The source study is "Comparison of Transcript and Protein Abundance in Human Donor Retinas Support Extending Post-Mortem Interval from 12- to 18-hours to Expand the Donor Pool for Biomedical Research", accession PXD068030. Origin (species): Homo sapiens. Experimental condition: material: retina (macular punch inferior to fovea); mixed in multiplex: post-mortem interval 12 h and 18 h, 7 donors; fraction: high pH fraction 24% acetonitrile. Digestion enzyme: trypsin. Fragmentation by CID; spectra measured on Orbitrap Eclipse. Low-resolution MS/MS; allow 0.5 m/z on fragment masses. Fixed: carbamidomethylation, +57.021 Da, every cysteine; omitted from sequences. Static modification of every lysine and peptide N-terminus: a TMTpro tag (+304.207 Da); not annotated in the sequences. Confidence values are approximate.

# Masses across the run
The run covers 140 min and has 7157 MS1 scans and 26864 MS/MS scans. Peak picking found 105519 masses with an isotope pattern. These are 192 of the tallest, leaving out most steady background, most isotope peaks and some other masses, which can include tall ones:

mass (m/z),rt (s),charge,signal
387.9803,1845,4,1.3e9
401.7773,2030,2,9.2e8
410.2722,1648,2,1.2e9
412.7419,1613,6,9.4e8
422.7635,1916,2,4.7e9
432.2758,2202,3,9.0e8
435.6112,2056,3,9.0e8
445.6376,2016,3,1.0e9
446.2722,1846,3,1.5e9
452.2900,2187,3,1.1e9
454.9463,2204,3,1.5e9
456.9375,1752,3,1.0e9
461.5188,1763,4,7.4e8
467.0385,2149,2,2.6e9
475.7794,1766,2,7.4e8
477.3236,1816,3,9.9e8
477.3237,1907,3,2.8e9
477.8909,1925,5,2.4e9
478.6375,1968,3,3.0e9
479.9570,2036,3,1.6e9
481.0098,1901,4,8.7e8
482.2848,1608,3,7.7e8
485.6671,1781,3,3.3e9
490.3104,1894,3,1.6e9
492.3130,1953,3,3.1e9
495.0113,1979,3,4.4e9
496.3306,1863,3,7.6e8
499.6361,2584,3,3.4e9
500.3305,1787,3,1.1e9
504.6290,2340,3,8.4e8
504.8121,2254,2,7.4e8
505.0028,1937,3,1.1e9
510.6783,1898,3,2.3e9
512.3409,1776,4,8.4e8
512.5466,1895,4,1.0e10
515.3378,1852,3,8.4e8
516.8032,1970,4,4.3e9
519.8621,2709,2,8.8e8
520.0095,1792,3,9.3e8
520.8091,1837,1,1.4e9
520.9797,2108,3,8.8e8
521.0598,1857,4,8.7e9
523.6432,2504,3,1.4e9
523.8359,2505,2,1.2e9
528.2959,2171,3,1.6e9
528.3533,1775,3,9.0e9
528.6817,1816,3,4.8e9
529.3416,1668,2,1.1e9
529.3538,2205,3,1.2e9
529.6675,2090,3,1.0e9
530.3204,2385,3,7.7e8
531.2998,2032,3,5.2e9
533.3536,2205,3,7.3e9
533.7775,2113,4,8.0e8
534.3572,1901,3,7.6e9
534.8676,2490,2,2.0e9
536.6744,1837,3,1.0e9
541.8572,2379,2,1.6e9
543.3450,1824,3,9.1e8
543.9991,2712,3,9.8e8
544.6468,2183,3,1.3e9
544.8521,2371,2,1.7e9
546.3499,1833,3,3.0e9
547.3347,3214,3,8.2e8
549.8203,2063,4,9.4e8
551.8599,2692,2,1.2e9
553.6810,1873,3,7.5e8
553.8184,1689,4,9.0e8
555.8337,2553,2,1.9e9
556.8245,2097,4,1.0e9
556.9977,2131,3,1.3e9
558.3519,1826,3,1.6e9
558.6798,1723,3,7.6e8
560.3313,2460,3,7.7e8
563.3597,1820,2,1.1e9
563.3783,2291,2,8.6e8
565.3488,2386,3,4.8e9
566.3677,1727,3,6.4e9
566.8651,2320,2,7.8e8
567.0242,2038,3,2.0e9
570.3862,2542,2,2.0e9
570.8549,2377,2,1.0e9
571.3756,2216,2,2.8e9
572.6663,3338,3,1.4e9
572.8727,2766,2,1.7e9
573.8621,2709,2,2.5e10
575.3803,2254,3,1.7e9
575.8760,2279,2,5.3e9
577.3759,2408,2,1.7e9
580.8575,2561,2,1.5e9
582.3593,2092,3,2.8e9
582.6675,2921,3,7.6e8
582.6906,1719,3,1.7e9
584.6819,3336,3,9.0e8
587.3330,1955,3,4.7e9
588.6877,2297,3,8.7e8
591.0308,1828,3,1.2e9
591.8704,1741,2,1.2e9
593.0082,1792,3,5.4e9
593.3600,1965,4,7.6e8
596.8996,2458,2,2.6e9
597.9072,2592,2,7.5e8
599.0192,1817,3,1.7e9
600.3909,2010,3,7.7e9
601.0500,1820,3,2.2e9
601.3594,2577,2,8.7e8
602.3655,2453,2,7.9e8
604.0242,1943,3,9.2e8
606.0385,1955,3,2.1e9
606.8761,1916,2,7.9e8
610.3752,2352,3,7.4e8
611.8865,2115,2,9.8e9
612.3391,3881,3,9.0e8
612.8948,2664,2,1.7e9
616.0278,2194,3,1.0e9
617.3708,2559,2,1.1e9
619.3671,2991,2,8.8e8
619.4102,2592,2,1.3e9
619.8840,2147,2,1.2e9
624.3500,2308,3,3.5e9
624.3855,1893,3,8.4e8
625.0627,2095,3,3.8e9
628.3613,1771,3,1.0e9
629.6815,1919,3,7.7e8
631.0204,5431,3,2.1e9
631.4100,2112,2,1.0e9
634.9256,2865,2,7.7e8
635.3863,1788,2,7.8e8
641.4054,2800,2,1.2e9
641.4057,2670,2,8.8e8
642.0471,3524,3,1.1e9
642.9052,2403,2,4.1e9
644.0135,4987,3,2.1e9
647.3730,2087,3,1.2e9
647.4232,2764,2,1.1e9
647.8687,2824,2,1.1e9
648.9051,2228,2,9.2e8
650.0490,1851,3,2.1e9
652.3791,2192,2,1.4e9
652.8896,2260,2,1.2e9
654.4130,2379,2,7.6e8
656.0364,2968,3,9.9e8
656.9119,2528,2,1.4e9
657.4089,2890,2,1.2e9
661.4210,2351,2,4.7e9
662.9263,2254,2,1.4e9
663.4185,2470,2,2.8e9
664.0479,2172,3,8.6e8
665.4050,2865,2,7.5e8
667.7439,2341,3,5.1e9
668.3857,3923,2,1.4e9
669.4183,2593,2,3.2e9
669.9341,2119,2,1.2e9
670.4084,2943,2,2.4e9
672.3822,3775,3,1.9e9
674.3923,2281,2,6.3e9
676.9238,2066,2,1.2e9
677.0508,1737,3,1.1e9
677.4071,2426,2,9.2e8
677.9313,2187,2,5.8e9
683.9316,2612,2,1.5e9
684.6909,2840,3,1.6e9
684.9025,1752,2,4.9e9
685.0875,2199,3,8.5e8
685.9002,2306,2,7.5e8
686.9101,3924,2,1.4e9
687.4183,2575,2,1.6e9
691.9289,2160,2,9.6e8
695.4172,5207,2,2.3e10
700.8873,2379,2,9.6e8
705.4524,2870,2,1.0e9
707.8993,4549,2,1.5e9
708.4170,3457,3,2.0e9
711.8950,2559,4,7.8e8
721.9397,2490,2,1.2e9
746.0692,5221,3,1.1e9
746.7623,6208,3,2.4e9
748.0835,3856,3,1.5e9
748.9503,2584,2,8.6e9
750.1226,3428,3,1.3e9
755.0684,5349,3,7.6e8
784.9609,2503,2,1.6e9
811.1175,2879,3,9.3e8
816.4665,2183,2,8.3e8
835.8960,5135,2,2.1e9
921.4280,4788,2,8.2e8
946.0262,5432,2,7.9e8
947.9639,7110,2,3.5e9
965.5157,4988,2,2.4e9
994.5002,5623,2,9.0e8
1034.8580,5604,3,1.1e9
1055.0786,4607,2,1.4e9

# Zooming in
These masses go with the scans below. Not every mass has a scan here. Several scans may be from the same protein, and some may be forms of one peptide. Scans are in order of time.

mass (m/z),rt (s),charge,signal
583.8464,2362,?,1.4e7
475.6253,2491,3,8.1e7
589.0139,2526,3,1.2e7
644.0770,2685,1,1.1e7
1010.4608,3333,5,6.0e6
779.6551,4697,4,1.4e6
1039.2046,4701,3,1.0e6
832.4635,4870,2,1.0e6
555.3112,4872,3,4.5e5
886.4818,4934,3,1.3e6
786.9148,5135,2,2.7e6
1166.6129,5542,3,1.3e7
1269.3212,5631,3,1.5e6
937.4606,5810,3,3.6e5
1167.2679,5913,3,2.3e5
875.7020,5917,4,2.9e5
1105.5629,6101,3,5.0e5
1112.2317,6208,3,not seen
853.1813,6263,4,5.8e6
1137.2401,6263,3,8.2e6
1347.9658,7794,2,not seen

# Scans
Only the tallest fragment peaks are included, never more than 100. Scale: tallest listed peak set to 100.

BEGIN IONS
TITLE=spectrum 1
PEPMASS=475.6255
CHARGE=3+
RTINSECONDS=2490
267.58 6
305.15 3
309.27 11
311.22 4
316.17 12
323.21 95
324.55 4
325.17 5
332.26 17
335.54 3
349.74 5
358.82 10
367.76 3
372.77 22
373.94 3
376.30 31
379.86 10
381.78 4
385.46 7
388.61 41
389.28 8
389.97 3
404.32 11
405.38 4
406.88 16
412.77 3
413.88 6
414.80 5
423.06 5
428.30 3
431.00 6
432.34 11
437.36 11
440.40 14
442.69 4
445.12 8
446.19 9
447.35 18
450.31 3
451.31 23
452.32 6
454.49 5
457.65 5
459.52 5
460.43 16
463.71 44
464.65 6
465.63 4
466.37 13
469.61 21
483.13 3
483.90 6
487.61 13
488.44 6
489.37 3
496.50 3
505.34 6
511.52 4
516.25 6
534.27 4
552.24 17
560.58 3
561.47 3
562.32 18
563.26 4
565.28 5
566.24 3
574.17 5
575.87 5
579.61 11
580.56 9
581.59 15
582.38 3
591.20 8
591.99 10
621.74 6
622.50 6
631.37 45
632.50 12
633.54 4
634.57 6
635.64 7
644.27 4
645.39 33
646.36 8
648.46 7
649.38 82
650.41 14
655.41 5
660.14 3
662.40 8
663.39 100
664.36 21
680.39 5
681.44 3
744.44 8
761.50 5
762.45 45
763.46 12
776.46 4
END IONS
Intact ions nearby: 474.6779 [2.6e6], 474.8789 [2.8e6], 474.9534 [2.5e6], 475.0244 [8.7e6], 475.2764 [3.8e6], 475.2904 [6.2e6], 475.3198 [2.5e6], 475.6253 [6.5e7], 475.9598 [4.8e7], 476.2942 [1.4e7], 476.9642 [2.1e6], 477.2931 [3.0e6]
Proposed peptide: EQTLPTK, near certain
Matched peaks: 379.86 b4-H2O++ | 388.61 b4++ | 432.34 y5++ | 437.36 b5++ | 451.31 y1+ | 452.32 y1+ M+1 | 469.61 prec-H2O+++ | 552.24 y2+ | 562.32 b2+ | 563.26 b2+ M+1 | 631.37 y3-H2O+ | 632.50 y3-H2O+ M+1 | 649.38 y3+ | 650.41 y3+ M+1 | 663.39 b3+ | 664.36 b3+ M+1 | 762.45 y4+ | 763.46 y4+ M+1 | 776.46 b4+

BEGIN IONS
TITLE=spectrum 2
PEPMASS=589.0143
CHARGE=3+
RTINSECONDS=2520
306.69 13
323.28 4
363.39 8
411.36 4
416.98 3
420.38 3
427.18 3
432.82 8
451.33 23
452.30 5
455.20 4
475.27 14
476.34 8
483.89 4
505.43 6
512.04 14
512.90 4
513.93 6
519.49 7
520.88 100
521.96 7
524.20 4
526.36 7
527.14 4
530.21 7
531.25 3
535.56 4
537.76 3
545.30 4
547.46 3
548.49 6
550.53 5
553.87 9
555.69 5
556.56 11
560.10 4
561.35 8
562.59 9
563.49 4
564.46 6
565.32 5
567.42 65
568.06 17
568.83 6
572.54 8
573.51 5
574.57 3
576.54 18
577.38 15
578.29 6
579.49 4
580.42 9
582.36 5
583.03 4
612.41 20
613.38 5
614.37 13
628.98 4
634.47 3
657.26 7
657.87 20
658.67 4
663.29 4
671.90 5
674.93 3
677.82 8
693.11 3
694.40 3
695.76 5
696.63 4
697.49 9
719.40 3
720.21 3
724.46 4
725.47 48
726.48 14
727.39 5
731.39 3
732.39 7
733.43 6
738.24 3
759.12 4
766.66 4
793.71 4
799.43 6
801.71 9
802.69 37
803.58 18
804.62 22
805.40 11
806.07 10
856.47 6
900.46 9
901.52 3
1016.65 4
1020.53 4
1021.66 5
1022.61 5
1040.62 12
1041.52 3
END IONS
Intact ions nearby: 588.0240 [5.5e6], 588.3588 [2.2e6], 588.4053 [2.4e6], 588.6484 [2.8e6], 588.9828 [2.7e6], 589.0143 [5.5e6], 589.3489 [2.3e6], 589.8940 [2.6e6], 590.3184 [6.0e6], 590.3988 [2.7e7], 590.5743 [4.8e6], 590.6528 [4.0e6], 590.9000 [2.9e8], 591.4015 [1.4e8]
Proposed peptide: AVHLPSGGQYK, near certain
Matched peaks: 306.69 b3++ | 363.39 b4++ | 451.33 y1+ | 452.30 y1+ M+1 | 475.27 b2+ | 520.88 y7++ | 567.42 b9-H2O++ | 576.54 b9++ | 612.41 b3+ | 613.38 b3+ M+1 | 614.37 y2+ | 657.87 b10++ | 697.49 a4+ | 725.47 b4+ | 726.48 b4+ M+1 | 799.43 y4+ | 856.47 y5+ | 1040.62 y7+ | 1041.52 y7+ M+1

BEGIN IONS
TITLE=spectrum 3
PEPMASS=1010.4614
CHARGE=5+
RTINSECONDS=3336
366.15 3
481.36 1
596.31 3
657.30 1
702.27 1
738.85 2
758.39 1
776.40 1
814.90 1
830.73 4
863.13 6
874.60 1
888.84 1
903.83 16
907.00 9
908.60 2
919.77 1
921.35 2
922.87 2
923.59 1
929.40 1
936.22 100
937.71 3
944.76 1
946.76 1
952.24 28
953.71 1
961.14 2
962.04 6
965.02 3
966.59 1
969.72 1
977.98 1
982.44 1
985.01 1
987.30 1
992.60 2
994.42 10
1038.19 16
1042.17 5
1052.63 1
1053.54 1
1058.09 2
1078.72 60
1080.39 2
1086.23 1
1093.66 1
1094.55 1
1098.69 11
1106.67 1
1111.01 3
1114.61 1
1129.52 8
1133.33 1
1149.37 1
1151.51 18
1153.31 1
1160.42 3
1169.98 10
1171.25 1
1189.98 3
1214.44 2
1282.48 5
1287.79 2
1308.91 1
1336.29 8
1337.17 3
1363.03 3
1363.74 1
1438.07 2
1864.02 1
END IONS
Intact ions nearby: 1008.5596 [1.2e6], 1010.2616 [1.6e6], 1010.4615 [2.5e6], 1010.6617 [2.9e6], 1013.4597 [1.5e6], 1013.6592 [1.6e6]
Proposed peptide: unidentified

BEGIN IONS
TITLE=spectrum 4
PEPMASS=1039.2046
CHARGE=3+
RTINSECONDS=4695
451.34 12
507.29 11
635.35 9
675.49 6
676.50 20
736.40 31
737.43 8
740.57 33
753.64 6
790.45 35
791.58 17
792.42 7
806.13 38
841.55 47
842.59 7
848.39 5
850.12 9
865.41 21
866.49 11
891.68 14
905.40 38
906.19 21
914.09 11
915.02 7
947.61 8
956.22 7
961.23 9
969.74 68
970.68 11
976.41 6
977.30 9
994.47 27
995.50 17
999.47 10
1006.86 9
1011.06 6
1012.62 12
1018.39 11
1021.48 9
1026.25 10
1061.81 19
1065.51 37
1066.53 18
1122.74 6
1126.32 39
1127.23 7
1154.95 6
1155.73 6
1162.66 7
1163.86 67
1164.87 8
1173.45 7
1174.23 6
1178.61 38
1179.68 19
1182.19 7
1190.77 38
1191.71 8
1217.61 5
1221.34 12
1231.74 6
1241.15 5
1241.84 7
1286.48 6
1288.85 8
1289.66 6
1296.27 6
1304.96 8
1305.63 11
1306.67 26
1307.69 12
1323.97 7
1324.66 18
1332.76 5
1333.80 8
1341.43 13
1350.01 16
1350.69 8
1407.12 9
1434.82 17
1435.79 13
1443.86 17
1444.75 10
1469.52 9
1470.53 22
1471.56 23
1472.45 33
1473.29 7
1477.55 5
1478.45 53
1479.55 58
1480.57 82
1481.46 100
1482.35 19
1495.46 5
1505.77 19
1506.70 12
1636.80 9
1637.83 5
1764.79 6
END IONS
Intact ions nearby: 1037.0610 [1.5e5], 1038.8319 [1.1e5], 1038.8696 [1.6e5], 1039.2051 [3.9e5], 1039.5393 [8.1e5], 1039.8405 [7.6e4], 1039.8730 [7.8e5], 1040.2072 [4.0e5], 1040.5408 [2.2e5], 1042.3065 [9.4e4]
Proposed peptide: LQEDKEQMAQQLAEETQGFQR, near certain
Matched peaks: 507.29 y4+ | 635.35 y5+ | 675.49 b3+ | 676.50 b6++ | 736.40 y6+ | 737.43 y6+ M+1 | 740.57 b7++ | 753.64 y13++ | 790.45 b4+ | 791.58 b4+ M+1 | 806.13 b8++ | 841.55 b9++ | 848.39 y7-NH3+ | 865.41 y7+ | 866.49 y7+ M+1 | 905.40 b10++ | 947.61 y16++ | 969.74 b11++ | 976.41 y8-H2O+ | 994.47 y8+ | 995.50 y8+ M+1 | 1026.25 b12++ | 1061.81 b13++ | 1065.51 y9+ | 1066.53 y9+ M+1 | 1126.32 b14++ | 1163.86 y17++ | 1178.61 y10+ | 1179.68 y10+ M+1 | 1190.77 b15++ | 1221.34 y18++ | 1241.15 b16++ | 1296.27 b17-H2O++ | 1305.63 b17++ | 1306.67 y11+ | 1307.69 y11+ M+1 | 1324.66 b18-H2O++ | 1350.01 y20++ | 1407.12 b19++ | 1434.82 y12+ | 1435.79 y12+ M+1 | 1471.56 b20++ | 1505.77 y13+ | 1506.70 y13+ M+1 | 1636.80 y14+ | 1637.83 y14+ M+1 | 1764.79 y15+

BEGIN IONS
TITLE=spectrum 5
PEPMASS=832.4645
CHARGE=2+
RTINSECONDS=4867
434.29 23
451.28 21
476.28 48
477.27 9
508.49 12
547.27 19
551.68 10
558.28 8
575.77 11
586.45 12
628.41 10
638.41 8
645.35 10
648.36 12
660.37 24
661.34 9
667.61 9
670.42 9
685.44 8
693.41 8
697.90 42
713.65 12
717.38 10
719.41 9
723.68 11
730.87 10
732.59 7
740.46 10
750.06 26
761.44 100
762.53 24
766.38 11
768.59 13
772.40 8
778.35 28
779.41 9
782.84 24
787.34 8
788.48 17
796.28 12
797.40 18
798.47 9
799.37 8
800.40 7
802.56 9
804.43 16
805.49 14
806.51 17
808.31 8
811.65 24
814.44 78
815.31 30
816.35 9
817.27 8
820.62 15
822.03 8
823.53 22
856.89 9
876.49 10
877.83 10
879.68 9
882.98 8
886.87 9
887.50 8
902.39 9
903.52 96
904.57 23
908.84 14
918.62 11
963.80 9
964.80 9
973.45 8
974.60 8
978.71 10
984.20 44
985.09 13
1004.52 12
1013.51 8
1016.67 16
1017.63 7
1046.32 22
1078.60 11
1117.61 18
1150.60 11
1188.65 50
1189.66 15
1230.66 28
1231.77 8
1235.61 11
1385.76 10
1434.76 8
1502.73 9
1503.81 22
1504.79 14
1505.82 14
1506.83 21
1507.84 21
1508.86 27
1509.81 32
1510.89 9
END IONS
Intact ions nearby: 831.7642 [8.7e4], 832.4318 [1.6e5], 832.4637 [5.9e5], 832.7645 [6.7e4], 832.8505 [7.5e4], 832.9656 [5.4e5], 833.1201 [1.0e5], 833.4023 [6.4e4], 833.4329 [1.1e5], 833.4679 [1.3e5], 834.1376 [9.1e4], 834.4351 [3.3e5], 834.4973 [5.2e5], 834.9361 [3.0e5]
Proposed peptide: ELLQDIGDTLSR, near certain
Matched peaks: 434.29 b1+ | 476.28 y4+ | 477.27 y4+ M+1 | 547.27 b2+ | 648.36 y6+ | 660.37 b3+ | 661.34 b3+ M+1 | 761.44 y7+ | 762.53 y7+ M+1 | 788.48 b4+ | 823.53 prec-H2O++ | 876.49 y8+ | 903.52 b5+ | 904.57 b5+ M+1 | 1004.52 y9+ | 1016.67 b6+ | 1017.63 b6+ M+1 | 1117.61 y10+ | 1188.65 b8+ | 1189.66 b8+ M+1 | 1230.66 y11+ | 1231.77 y11+ M+1 | 1385.76 b10-NH3+

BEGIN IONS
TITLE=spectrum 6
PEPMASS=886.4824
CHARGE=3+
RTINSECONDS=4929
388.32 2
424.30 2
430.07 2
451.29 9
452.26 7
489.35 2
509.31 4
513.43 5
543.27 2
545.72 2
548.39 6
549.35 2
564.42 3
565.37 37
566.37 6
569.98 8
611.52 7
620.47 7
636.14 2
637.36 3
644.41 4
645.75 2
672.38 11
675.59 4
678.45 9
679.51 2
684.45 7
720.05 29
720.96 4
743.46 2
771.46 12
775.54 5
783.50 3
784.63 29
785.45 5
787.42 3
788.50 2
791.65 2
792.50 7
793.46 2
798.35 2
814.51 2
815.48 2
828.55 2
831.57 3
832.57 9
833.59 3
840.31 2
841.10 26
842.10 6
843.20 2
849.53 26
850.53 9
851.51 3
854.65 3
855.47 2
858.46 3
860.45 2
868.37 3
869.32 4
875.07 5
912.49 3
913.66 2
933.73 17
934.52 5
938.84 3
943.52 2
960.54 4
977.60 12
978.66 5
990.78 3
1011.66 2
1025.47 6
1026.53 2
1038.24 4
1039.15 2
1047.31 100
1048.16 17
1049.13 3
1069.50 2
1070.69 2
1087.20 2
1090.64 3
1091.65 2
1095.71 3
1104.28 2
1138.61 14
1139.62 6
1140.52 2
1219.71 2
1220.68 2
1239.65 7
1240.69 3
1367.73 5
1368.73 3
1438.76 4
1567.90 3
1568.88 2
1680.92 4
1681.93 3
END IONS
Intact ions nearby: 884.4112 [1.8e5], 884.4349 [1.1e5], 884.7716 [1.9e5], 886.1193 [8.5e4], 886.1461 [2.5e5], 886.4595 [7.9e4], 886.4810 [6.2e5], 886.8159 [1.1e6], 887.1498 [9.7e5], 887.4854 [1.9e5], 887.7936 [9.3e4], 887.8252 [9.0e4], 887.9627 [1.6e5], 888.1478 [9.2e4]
Proposed peptide: DAYEELLTQAEIQGNINK, near certain
Matched peaks: 451.29 y1+ | 565.37 y2+ | 566.37 y2+ M+1 | 678.45 y3+ | 679.51 y3+ M+1 | 684.45 b9++ | 720.05 b10++ | 783.50 b4+ | 784.63 b11++ | 792.50 y4+ | 793.46 y4+ M+1 | 841.10 b12++ | 849.53 y5+ | 850.53 y5+ M+1 | 912.49 b5+ | 913.66 b5+ M+1 | 933.73 b14++ | 960.54 y6-NH3+ | 977.60 y6+ | 978.66 y6+ M+1 | 1025.47 b6+ | 1026.53 b6+ M+1 | 1047.31 b16++ | 1090.64 y7+ | 1091.65 y7+ M+1 | 1138.61 b7+ | 1139.62 b7+ M+1 | 1219.71 y8+ | 1220.68 y8+ M+1 | 1239.65 b8+ | 1240.69 b8+ M+1 | 1367.73 b9+ | 1368.73 b9+ M+1 | 1438.76 b10+ | 1567.90 b11+ | 1568.88 b11+ M+1 | 1680.92 b12+ | 1681.93 b12+ M+1

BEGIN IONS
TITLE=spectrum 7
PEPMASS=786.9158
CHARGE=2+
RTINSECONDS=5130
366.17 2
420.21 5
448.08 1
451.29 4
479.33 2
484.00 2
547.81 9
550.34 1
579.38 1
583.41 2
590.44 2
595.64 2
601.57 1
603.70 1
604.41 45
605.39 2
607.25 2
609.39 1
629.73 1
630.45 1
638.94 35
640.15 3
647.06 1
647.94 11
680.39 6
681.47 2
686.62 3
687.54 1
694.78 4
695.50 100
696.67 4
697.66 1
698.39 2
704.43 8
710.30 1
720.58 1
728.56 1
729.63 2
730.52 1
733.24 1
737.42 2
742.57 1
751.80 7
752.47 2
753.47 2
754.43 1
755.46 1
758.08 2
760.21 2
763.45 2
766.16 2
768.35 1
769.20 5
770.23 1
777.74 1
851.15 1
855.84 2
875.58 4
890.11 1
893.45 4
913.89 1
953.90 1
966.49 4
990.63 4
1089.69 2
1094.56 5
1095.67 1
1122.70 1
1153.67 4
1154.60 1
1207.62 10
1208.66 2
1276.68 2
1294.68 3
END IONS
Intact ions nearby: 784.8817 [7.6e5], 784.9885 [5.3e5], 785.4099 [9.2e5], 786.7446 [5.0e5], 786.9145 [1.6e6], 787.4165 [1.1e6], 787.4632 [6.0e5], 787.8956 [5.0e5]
Proposed peptide: DPYTGQQISLF, very likely
Matched peaks: 366.17 y3+ | 420.21 b1+ | 607.25 y5+ | 680.39 b3+ | 681.47 b3+ M+1 | 753.47 a4+ | 763.45 b4-H2O+ | 875.58 y8-H2O+ | 893.45 y8+ | 966.49 b6+ | 1094.56 b7+ | 1095.67 b7+ M+1 | 1153.67 y10+ | 1154.60 y10+ M+1 | 1207.62 b8+ | 1208.66 b8+ M+1 | 1294.68 b9+

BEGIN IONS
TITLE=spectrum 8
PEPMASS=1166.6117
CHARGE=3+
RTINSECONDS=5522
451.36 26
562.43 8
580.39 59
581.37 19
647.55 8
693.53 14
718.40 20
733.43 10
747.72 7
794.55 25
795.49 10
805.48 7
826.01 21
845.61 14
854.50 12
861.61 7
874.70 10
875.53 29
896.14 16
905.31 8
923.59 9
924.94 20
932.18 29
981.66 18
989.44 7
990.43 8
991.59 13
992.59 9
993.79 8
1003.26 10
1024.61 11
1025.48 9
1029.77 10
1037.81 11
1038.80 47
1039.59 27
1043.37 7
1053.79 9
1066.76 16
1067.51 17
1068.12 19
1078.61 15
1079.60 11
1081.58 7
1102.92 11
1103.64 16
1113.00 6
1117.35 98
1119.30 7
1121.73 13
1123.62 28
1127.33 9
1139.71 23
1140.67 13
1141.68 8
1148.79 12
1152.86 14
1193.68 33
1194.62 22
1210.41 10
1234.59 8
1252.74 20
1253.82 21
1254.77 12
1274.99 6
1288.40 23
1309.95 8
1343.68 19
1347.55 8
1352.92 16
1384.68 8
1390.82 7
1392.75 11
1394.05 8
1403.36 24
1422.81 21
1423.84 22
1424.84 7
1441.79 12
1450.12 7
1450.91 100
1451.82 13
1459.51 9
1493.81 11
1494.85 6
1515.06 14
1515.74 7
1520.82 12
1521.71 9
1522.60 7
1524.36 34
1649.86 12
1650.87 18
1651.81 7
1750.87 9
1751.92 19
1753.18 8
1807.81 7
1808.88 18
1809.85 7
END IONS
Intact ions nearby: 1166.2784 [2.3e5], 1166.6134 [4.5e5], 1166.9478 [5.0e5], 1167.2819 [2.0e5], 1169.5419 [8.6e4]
Proposed peptide: TQLASWSDPTEETGPVAGILDTETLEK selected as M+1, long shot
Matched peaks: 451.36 y1+ | 562.43 y2-H2O+ | 580.39 y2+ | 581.37 y2+ M+1 | 647.55 b3+ | 693.53 y3+ | 718.40 b4+ | 747.72 y11++ | 794.55 y4+ | 795.49 y4+ M+1 | 805.48 b5+ | 845.61 y13++ | 923.59 y5+ | 991.59 b6+ | 992.59 b6+ M+1 | 1024.61 y6+ | 1025.48 y6+ M+1 | 1053.79 y17++ | 1066.76 b18++ | 1078.61 b7+ | 1079.60 b7+ M+1 | 1139.71 y7+ | 1140.67 y7+ M+1 | 1152.86 y19++ | 1193.68 b8+ | 1194.62 b8+ M+1 | 1210.41 y20++ | 1252.74 y8+ | 1253.82 y21++ | 1422.81 y10+ | 1423.84 y10+ M+1 | 1459.51 b25++ | 1493.81 y11+ | 1494.85 y11+ M+1 | 1520.82 b11+ | 1521.71 b11+ M+1 | 1649.86 b12+ | 1750.87 b13+ | 1807.81 b14+

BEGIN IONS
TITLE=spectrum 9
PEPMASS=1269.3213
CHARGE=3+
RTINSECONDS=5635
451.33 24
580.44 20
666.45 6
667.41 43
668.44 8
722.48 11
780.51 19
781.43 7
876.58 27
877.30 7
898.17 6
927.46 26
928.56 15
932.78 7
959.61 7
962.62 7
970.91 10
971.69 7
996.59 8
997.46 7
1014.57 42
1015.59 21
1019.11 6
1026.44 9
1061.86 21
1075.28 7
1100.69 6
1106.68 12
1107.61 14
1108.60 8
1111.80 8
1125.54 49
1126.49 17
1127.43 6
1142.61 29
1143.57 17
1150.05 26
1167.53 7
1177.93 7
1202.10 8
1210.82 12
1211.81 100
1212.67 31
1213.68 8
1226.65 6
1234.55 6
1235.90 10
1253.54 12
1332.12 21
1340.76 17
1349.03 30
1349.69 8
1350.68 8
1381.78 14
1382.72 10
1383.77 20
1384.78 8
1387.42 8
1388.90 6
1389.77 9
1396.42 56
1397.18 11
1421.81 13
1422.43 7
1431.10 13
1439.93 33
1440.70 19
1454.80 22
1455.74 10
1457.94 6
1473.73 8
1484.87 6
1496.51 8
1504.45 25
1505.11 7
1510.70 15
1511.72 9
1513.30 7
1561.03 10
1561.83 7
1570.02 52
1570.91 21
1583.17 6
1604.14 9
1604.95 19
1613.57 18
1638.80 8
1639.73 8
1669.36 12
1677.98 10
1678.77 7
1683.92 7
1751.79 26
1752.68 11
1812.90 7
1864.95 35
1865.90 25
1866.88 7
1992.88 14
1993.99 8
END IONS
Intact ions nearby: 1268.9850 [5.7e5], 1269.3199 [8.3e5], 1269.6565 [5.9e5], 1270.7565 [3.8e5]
Proposed peptide: SEEM(ox)QTVQQEQLLQETQALQQSFLSEK selected as M+1, near certain
Matched peaks: 451.33 y1+ | 580.44 y2+ | 667.41 y3+ | 668.44 y3+ M+1 | 780.51 y4+ | 781.43 y4+ M+1 | 876.58 b12++ | 898.17 y13-H2O++ | 927.46 y5+ | 928.56 y5+ M+1 | 970.91 y14++ | 996.59 y6-H2O+ | 1014.57 y6+ | 1015.59 y6+ M+1 | 1026.44 b6+ | 1061.86 b15++ | 1075.28 y16-H2O++ | 1107.61 b7-H2O+ | 1125.54 b7+ | 1126.49 b7+ M+1 | 1142.61 y7+ | 1143.57 y7+ M+1 | 1211.81 b18++ | 1253.54 b8+ | 1332.12 b20++ | 1340.76 y20++ | 1383.77 y9+ | 1384.78 y9+ M+1 | 1396.42 b21++ | 1439.93 b22++ | 1454.80 y10+ | 1455.74 y10+ M+1 | 1510.70 b10+ | 1511.72 b10+ M+1 | 1513.30 b23++ | 1570.02 b24++ | 1613.57 b25++ | 1638.80 b11+ | 1639.73 b11+ M+1 | 1677.98 b26++ | 1683.92 y12+ | 1751.79 b12+ | 1752.68 b12+ M+1 | 1812.90 y13+ | 1864.95 b13+ | 1865.90 b13+ M+1 | 1992.88 b14+ | 1993.99 b14+ M+1

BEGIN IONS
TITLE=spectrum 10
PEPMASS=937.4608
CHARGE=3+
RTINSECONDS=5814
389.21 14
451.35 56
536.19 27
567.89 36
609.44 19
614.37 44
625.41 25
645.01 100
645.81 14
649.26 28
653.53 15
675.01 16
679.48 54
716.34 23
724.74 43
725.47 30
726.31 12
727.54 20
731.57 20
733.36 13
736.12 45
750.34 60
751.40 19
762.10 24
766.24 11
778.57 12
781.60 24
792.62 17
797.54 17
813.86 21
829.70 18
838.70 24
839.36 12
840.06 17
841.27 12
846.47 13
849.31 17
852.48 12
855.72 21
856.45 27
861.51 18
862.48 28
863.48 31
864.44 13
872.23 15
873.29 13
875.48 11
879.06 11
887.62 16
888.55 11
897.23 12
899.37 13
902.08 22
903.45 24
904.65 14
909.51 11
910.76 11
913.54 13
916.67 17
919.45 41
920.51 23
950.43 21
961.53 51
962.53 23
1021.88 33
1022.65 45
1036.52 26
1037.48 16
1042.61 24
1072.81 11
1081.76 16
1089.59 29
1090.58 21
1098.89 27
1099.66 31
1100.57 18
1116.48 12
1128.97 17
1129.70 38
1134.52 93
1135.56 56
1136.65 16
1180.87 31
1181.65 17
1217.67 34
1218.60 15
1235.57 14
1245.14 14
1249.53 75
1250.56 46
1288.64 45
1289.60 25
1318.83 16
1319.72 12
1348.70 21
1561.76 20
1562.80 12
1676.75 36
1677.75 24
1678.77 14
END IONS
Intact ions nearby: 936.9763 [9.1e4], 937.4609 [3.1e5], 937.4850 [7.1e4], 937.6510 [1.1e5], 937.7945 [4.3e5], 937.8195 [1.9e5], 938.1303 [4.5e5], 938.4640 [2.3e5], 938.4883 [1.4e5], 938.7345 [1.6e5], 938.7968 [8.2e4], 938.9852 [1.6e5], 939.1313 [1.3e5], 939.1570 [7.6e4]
Proposed peptide: WLEEVQQACLDPSSLTLDDMR, near certain
Matched peaks: 536.19 y4+ | 567.89 y10++ | 625.41 y11++ | 645.01 b8++ | 649.26 y5+ | 733.36 b3+ or y6-NH3+ | 750.34 y6+ | 751.40 y6+ M+1 | 762.10 y13++ | 781.60 b10++ | 797.54 y14++ | 839.36 b11++ | 861.51 y15++ | 862.48 b4+ | 863.48 y7+ | 864.44 y7+ M+1 | 887.62 b12++ | 950.43 y8+ | 961.53 b5+ | 962.53 b5+ M+1 | 1037.48 y9+ | 1081.76 b16++ | 1089.59 b6+ | 1090.58 b6+ M+1 | 1134.52 y10+ | 1135.56 y10+ M+1 | 1217.67 b7+ | 1218.60 b7+ M+1 | 1249.53 y11+ | 1250.56 y11+ M+1 | 1288.64 b8+ | 1289.60 b8+ M+1 | 1318.83 b20++ | 1561.76 b10+ | 1562.80 b10+ M+1 | 1676.75 b11+ | 1677.75 b11+ M+1

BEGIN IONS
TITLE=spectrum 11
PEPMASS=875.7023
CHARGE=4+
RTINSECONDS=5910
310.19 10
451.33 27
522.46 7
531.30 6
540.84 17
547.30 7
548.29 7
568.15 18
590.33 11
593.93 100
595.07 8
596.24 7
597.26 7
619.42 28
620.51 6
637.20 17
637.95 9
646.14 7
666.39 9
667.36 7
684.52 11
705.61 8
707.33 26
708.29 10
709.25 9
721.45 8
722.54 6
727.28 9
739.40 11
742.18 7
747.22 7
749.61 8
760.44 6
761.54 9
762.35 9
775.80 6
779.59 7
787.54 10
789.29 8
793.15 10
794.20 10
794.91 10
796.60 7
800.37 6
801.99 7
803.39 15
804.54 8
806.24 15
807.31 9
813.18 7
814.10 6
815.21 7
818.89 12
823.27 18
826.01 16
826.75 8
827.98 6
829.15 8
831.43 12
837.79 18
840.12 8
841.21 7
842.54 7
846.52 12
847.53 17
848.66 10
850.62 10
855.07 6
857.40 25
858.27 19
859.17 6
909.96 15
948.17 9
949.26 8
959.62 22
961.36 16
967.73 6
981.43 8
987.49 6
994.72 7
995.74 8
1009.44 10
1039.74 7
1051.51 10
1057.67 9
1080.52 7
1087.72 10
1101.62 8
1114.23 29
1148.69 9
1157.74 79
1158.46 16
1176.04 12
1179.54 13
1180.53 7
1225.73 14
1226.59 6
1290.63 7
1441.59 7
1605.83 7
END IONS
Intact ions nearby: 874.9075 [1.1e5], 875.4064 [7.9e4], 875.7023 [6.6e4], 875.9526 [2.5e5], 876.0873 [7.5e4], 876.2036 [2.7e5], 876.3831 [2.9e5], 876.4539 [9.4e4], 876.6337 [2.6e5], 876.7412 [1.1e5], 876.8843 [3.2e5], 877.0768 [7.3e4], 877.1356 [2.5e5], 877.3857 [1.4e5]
Proposed peptide: FTLPGEIDIDSISYEELSPPDEEPAK, very likely
Matched peaks: 310.19 y3++ | 451.33 y1+ | 522.46 y2+ | 593.93 y8++ | 619.42 y3+ | 620.51 y3+ M+1 | 666.39 b3+ | 948.17 y14++ | 1057.67 b16++ | 1114.23 b17++ | 1148.69 b18-H2O++ | 1157.74 b18++ | 1290.63 b9+ | 1605.83 b12+

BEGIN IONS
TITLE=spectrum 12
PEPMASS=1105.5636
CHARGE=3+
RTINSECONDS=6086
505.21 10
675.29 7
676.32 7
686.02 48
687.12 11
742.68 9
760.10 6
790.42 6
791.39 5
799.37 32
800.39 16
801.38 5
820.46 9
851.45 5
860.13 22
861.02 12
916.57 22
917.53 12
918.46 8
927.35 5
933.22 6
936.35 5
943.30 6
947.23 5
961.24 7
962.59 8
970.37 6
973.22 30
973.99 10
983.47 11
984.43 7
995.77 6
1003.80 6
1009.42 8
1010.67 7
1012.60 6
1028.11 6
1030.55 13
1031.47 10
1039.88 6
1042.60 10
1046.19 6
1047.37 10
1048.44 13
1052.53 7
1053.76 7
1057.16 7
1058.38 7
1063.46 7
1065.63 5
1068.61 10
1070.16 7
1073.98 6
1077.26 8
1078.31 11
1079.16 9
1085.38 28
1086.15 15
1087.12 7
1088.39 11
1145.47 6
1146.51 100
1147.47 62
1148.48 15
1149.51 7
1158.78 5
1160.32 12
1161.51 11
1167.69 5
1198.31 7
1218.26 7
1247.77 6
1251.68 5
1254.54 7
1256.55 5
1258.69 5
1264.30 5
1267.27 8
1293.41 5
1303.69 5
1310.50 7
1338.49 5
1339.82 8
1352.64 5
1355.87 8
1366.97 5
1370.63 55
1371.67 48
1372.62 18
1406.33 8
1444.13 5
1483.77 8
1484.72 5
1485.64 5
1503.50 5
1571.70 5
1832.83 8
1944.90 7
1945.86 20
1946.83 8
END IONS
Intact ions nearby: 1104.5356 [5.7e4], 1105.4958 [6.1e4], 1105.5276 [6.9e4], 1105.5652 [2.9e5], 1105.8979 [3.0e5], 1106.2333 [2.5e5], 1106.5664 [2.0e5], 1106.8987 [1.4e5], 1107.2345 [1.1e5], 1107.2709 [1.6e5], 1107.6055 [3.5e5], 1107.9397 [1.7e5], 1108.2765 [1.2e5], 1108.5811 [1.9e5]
Proposed peptide: ESGLEYYPPSQYLLPILEQDGIENSR, very likely
Matched peaks: 505.21 y4+ | 675.29 y6+ | 686.02 y12++ | 742.68 y13++ | 790.42 y7+ | 799.37 y14++ | 820.46 b5+ | 860.13 b12++ | 916.57 b13++ | 973.22 b14++ | 983.47 b6+ | 984.43 b6+ M+1 | 1030.55 y9-NH3+ | 1031.47 y9-NH3+ M+1 | 1047.37 y9+ | 1078.31 b16++ | 1085.38 y19++ | 1146.51 b7+ | 1147.47 b7+ M+1 | 1160.32 y10+ | 1161.51 y10+ M+1 | 1256.55 y11-NH3+ | 1352.64 y12-H2O+ | 1370.63 y12+ | 1371.67 y12+ M+1 | 1483.77 y13+ | 1484.72 y13+ M+1 | 1944.90 b14+

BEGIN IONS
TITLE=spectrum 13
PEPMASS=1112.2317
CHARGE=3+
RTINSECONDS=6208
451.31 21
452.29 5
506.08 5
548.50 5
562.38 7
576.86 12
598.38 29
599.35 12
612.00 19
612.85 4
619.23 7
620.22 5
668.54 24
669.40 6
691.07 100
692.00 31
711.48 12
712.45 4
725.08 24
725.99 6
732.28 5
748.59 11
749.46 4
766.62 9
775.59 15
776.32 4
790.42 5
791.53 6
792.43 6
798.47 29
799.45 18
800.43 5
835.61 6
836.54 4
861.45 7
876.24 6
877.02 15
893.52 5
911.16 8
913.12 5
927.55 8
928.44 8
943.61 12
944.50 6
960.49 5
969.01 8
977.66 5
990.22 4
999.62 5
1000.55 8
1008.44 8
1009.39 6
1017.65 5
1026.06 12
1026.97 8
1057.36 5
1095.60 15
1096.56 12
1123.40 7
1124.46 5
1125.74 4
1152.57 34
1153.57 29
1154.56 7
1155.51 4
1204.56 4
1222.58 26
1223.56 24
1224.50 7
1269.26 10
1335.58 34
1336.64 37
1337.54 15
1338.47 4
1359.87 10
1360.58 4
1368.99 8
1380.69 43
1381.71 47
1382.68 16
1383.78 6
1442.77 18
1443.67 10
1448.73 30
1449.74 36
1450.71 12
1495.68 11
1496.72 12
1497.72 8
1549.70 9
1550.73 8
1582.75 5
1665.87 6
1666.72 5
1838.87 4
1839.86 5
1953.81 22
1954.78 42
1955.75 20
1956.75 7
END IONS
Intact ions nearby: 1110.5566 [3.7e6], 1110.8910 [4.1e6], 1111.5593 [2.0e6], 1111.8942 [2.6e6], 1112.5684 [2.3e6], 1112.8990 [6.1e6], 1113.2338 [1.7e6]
Proposed peptide: QNQDAFDVIITDSSDPMGPAESLFK selected as M+1, likely
Matched peaks: 451.31 y1+ | 452.29 y1+ M+1 | 576.86 y8++ | 598.38 y2+ | 599.35 y2+ M+1 | 612.00 b8++ | 668.54 b9++ | 691.07 y10++ | 711.48 y3+ | 712.45 y3+ M+1 | 725.08 b10++ | 748.59 y11++ | 775.59 b11++ | 790.42 b4+ | 798.47 y4+ | 799.45 y4+ M+1 | 835.61 y13++ | 861.45 b5+ | 927.55 y5+ | 943.61 y15++ | 977.66 b15++ | 1008.44 b6+ | 1009.39 b6+ M+1 | 1026.06 b16++ | 1095.60 y7+ | 1096.56 y7+ M+1 | 1123.40 b7+ | 1124.46 b7+ M+1 | 1152.57 y8+ | 1153.57 y8+ M+1 | 1222.58 b8+ | 1223.56 b8+ M+1 | 1335.58 b9+ | 1359.87 b23-H2O++ | 1380.69 y10+ | 1381.71 y10+ M+1 | 1448.73 b10+ | 1495.68 y11+ | 1496.72 y11+ M+1 | 1549.70 b11+ | 1550.73 b11+ M+1 | 1582.75 y12+ | 1838.87 b14+ | 1839.86 b14+ M+1 | 1953.81 b15+

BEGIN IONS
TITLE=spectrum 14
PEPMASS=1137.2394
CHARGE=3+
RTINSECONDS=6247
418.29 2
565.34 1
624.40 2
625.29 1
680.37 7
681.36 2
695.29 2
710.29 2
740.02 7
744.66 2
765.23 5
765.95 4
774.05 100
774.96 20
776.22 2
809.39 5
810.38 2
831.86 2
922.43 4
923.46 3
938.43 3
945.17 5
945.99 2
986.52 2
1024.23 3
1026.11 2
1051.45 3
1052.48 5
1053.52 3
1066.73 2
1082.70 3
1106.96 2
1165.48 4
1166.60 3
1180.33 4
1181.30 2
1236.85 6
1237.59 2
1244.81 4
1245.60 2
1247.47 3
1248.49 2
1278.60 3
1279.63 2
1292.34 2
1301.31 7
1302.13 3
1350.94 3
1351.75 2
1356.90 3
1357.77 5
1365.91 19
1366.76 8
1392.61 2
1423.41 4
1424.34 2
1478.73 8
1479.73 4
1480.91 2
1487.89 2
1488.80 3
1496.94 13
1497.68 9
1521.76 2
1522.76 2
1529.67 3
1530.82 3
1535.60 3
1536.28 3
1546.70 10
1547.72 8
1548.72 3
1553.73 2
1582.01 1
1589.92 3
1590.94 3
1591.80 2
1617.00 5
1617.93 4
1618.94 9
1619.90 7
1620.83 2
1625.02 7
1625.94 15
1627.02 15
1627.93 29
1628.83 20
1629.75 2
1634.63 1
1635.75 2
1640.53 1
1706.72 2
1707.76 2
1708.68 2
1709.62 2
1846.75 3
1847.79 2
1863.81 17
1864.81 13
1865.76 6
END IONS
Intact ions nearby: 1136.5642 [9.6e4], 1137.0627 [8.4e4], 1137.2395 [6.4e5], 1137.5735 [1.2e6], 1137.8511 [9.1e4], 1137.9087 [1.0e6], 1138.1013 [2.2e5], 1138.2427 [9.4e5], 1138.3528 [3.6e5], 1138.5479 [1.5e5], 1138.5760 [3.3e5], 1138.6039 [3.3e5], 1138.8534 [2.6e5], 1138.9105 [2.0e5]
Proposed peptide: IFDEENILNELNDPLREEIVNFNCR, near certain
Matched peaks: 418.29 b1+ | 680.37 b3+ | 681.36 b3+ M+1 | 774.05 y12++ | 922.43 y7+ | 938.43 b5+ | 945.17 y15++ | 1051.45 y8+ | 1052.48 b6+ | 1053.52 b6+ M+1 | 1066.73 y17++ | 1165.48 b7+ | 1166.60 b7+ M+1 | 1236.85 y20++ | 1244.81 b18++ | 1278.60 b8+ | 1279.63 b8+ M+1 | 1350.94 b20++ | 1365.91 y22++ | 1423.41 y23++ | 1496.94 y24++ | 1521.76 b10+ | 1522.76 b10+ M+1 | 1546.70 y12+ | 1547.72 y12+ M+1 | 1863.81 b13+ | 1864.81 b13+ M+1

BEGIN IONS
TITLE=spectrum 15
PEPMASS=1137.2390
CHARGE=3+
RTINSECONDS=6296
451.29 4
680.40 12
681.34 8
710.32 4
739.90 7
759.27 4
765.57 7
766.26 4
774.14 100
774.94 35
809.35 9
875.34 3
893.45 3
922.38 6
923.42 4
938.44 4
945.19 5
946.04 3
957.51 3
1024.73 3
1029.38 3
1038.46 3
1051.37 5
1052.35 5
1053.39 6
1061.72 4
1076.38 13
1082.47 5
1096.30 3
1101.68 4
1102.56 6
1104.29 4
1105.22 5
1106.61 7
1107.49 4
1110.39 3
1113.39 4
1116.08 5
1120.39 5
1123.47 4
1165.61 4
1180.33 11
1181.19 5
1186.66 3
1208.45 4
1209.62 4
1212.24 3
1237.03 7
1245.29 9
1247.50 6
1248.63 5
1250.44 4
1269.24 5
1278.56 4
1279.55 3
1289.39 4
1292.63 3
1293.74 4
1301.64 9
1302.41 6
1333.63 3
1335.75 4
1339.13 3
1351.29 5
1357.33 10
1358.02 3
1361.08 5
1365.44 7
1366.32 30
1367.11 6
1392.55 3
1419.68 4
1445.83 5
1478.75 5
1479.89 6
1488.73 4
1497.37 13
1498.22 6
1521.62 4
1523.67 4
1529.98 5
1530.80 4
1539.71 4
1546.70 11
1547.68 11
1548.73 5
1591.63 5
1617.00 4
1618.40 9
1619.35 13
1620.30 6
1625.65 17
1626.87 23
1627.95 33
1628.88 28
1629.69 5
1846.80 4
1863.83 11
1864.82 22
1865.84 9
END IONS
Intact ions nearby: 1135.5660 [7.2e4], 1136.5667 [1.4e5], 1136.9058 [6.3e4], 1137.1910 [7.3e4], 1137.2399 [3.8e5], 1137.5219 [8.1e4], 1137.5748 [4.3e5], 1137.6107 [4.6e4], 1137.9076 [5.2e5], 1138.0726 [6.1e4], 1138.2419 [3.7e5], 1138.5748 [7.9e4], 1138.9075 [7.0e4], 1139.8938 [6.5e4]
Same precursor as scan 14. The peaks in common include that scan's b7+, b8+, b10+, b13+, y7+, y8+, y12+ and y12++.
Proposed peptide: IFDEENILNELNDPLREEIVNFNCR, near certain
Matched peaks: 680.40 b3+ | 710.32 y5+ | 774.14 y12++ | 809.35 b4+ or y6+ | 922.38 y7+ | 938.44 b5+ | 1051.37 y8+ | 1052.35 b6+ | 1165.61 b7+ | 1180.33 b17++ or y9+ | 1278.56 b8+ | 1279.55 b8+ M+1 | 1301.64 b19++ or y21++ | 1357.33 y22-NH3++ | 1521.62 b10+ | 1546.70 y12+ | 1547.68 y12+ M+1 | 1618.40 b24++ | 1863.83 b13+

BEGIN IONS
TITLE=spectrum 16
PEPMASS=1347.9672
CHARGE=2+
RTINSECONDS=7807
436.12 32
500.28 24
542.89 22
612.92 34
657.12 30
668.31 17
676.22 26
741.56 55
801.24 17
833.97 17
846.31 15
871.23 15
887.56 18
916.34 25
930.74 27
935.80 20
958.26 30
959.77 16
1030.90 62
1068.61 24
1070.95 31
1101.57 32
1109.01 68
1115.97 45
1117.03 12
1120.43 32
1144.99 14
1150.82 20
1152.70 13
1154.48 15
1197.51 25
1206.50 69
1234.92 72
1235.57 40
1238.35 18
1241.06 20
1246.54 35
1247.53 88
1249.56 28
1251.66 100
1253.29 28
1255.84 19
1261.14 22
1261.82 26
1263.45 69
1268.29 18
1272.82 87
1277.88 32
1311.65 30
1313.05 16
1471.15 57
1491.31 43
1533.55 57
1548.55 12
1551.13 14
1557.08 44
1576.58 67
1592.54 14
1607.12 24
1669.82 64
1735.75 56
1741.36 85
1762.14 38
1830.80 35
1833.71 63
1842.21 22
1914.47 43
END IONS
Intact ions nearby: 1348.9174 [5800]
Proposed peptide: unidentified

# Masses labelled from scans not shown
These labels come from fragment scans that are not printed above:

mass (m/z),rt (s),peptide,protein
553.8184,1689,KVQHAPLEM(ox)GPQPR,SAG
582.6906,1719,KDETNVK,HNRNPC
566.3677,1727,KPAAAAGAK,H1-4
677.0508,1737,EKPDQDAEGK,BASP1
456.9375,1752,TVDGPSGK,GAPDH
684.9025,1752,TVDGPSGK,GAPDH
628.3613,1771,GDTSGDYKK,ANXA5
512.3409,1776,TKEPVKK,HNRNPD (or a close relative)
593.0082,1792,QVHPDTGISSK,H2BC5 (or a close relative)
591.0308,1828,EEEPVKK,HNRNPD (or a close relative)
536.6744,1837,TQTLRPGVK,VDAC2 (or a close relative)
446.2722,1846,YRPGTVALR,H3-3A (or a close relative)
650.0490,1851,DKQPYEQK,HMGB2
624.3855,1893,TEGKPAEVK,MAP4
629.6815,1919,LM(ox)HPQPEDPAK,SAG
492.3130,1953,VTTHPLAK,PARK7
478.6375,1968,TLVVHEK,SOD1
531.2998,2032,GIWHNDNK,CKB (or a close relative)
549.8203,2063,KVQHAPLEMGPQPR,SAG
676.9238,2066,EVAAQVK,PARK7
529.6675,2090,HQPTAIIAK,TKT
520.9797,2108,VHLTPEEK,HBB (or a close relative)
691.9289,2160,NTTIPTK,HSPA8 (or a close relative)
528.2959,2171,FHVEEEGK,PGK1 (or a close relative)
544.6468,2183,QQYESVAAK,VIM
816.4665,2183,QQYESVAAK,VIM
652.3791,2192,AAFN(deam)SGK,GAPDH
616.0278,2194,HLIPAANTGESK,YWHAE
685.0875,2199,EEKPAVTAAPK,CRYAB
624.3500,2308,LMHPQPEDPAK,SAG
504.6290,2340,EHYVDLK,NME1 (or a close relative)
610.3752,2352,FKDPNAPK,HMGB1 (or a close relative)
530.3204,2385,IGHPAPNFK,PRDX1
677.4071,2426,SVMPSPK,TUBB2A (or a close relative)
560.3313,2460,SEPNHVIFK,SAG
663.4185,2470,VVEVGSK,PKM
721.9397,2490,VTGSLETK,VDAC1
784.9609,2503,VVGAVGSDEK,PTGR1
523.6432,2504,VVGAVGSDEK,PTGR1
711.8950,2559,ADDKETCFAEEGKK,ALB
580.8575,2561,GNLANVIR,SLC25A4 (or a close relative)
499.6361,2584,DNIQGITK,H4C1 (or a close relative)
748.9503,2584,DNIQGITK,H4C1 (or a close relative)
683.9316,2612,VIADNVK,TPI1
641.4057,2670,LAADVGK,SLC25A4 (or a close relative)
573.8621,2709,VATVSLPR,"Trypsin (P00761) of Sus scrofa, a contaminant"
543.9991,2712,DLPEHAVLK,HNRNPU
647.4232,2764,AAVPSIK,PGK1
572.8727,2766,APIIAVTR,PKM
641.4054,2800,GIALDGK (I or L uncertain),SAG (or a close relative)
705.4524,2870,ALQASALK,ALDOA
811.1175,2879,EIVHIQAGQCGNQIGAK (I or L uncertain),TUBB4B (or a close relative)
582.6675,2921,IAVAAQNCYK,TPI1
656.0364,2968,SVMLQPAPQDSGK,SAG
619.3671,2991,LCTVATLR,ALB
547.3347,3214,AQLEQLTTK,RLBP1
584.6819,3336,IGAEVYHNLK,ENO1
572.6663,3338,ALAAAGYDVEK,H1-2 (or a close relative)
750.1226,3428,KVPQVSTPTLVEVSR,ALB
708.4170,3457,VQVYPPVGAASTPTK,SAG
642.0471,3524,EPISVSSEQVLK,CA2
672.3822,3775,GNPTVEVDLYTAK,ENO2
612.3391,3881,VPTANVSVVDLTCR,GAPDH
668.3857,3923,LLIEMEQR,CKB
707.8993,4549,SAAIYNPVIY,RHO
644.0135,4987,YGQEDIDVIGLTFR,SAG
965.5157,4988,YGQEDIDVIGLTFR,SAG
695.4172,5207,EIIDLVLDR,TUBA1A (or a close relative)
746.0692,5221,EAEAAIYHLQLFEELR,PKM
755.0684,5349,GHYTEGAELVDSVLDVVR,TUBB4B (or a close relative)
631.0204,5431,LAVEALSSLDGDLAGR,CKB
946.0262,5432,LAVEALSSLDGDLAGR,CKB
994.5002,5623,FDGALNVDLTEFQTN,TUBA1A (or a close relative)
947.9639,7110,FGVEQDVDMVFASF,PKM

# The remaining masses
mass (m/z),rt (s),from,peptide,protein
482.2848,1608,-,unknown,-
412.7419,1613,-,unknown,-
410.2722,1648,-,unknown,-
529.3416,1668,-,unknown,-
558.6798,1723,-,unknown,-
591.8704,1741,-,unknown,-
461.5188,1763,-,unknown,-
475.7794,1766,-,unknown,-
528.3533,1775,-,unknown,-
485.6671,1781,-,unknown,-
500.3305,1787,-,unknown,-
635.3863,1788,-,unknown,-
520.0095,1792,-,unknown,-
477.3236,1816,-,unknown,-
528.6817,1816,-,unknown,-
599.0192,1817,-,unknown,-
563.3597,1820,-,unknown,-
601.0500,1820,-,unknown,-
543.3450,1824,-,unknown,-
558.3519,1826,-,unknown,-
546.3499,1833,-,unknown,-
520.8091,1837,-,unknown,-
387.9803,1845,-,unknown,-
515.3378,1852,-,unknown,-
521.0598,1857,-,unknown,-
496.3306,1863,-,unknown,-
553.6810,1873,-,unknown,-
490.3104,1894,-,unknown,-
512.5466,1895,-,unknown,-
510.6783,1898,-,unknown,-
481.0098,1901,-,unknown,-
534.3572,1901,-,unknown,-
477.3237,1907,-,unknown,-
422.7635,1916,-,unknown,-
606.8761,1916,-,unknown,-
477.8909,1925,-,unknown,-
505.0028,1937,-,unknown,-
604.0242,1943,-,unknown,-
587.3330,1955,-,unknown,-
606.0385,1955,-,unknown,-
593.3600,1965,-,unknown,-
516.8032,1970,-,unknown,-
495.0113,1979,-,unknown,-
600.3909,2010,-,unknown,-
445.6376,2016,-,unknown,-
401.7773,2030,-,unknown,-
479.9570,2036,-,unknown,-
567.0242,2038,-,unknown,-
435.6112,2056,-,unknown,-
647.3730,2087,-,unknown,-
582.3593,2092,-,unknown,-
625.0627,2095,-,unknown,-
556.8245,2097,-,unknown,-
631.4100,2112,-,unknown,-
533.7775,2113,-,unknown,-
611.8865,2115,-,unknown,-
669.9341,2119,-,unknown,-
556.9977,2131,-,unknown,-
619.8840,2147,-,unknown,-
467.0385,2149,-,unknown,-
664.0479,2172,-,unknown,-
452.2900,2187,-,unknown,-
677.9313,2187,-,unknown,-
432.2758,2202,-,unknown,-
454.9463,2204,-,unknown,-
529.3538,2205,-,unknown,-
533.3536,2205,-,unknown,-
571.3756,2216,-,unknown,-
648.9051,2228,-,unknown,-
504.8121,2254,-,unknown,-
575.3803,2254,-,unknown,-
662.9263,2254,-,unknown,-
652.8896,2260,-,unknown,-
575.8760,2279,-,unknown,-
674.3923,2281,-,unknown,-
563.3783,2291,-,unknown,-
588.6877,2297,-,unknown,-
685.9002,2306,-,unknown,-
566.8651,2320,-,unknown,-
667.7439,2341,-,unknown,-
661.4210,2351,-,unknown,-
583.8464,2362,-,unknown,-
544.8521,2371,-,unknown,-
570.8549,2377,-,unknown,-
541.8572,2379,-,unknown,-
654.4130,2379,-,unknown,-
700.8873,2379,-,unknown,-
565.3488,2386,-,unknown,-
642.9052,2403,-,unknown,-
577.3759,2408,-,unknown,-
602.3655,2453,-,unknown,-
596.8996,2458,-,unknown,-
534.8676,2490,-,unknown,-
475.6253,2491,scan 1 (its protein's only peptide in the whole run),EQTLPTK,DBX1 (rests on one peptide)
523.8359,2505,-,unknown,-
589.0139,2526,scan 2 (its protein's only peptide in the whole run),AVHLPSGGQYK,CRYGS (rests on one peptide)
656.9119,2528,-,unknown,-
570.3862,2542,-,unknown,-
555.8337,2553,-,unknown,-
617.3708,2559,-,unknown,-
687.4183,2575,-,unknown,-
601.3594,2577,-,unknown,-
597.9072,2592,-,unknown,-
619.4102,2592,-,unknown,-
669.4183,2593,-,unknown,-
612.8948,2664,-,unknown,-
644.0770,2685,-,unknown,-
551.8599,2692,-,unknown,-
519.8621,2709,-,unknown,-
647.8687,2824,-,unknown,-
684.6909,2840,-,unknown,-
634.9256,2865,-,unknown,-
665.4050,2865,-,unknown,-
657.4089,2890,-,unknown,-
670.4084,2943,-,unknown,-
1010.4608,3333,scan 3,unknown,-
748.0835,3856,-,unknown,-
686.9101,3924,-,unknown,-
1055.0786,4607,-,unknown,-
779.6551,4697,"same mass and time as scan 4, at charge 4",LQEDKEQMAQQLAEETQGFQR,PLEC
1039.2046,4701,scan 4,LQEDKEQMAQQLAEETQGFQR,PLEC
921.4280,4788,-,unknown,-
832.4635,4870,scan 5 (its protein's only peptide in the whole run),ELLQDIGDTLSR,TRIM27 (rests on one peptide)
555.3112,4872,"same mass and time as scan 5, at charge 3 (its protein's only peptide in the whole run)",ELLQDIGDTLSR,TRIM27 (rests on one peptide)
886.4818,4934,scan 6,DAYEELLTQAEIQGNINK,IQGAP2
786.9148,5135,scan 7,DPYTGQQISLF,PLEC (or a close relative)
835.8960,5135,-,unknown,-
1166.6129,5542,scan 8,TQLASWSDPTEETGPVAGILDTETLEK selected as M+1 (only a guess),"PLEC, if the peptide is right"
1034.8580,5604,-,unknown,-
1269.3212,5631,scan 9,SEEM(ox)QTVQQEQLLQETQALQQSFLSEK selected as M+1,PLEC
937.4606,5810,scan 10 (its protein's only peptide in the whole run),WLEEVQQACLDPSSLTLDDMR,KDM5B (rests on one peptide)
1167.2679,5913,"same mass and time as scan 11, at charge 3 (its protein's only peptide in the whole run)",FTLPGEIDIDSISYEELSPPDEEPAK,NBAS (rests on one peptide)
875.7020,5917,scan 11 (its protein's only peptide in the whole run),FTLPGEIDIDSISYEELSPPDEEPAK,NBAS (rests on one peptide)
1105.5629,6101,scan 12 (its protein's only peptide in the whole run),ESGLEYYPPSQYLLPILEQDGIENSR,LRSAM1 (rests on one peptide)
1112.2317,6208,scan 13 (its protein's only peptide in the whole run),QNQDAFDVIITDSSDPMGPAESLFK selected as M+1 (uncertain),"SRM, if the peptide is right (rests on one peptide)"
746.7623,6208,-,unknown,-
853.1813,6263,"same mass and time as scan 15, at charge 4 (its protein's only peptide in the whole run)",IFDEENILNELNDPLREEIVNFNCR,HCN1 (rests on one peptide)
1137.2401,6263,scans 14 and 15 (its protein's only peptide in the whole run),IFDEENILNELNDPLREEIVNFNCR,HCN1 (rests on one peptide)
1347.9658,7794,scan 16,unknown,-

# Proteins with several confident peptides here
- Scans 4, 7 and 9: 3 peptides of Plectin (PLEC, Q15149). These scans cover residues 2483-2503, 2610-2636 and 2916-2926 of its 4684 residues. 1 of the peptides could also come from a close relative. Scan 8 may belong here too.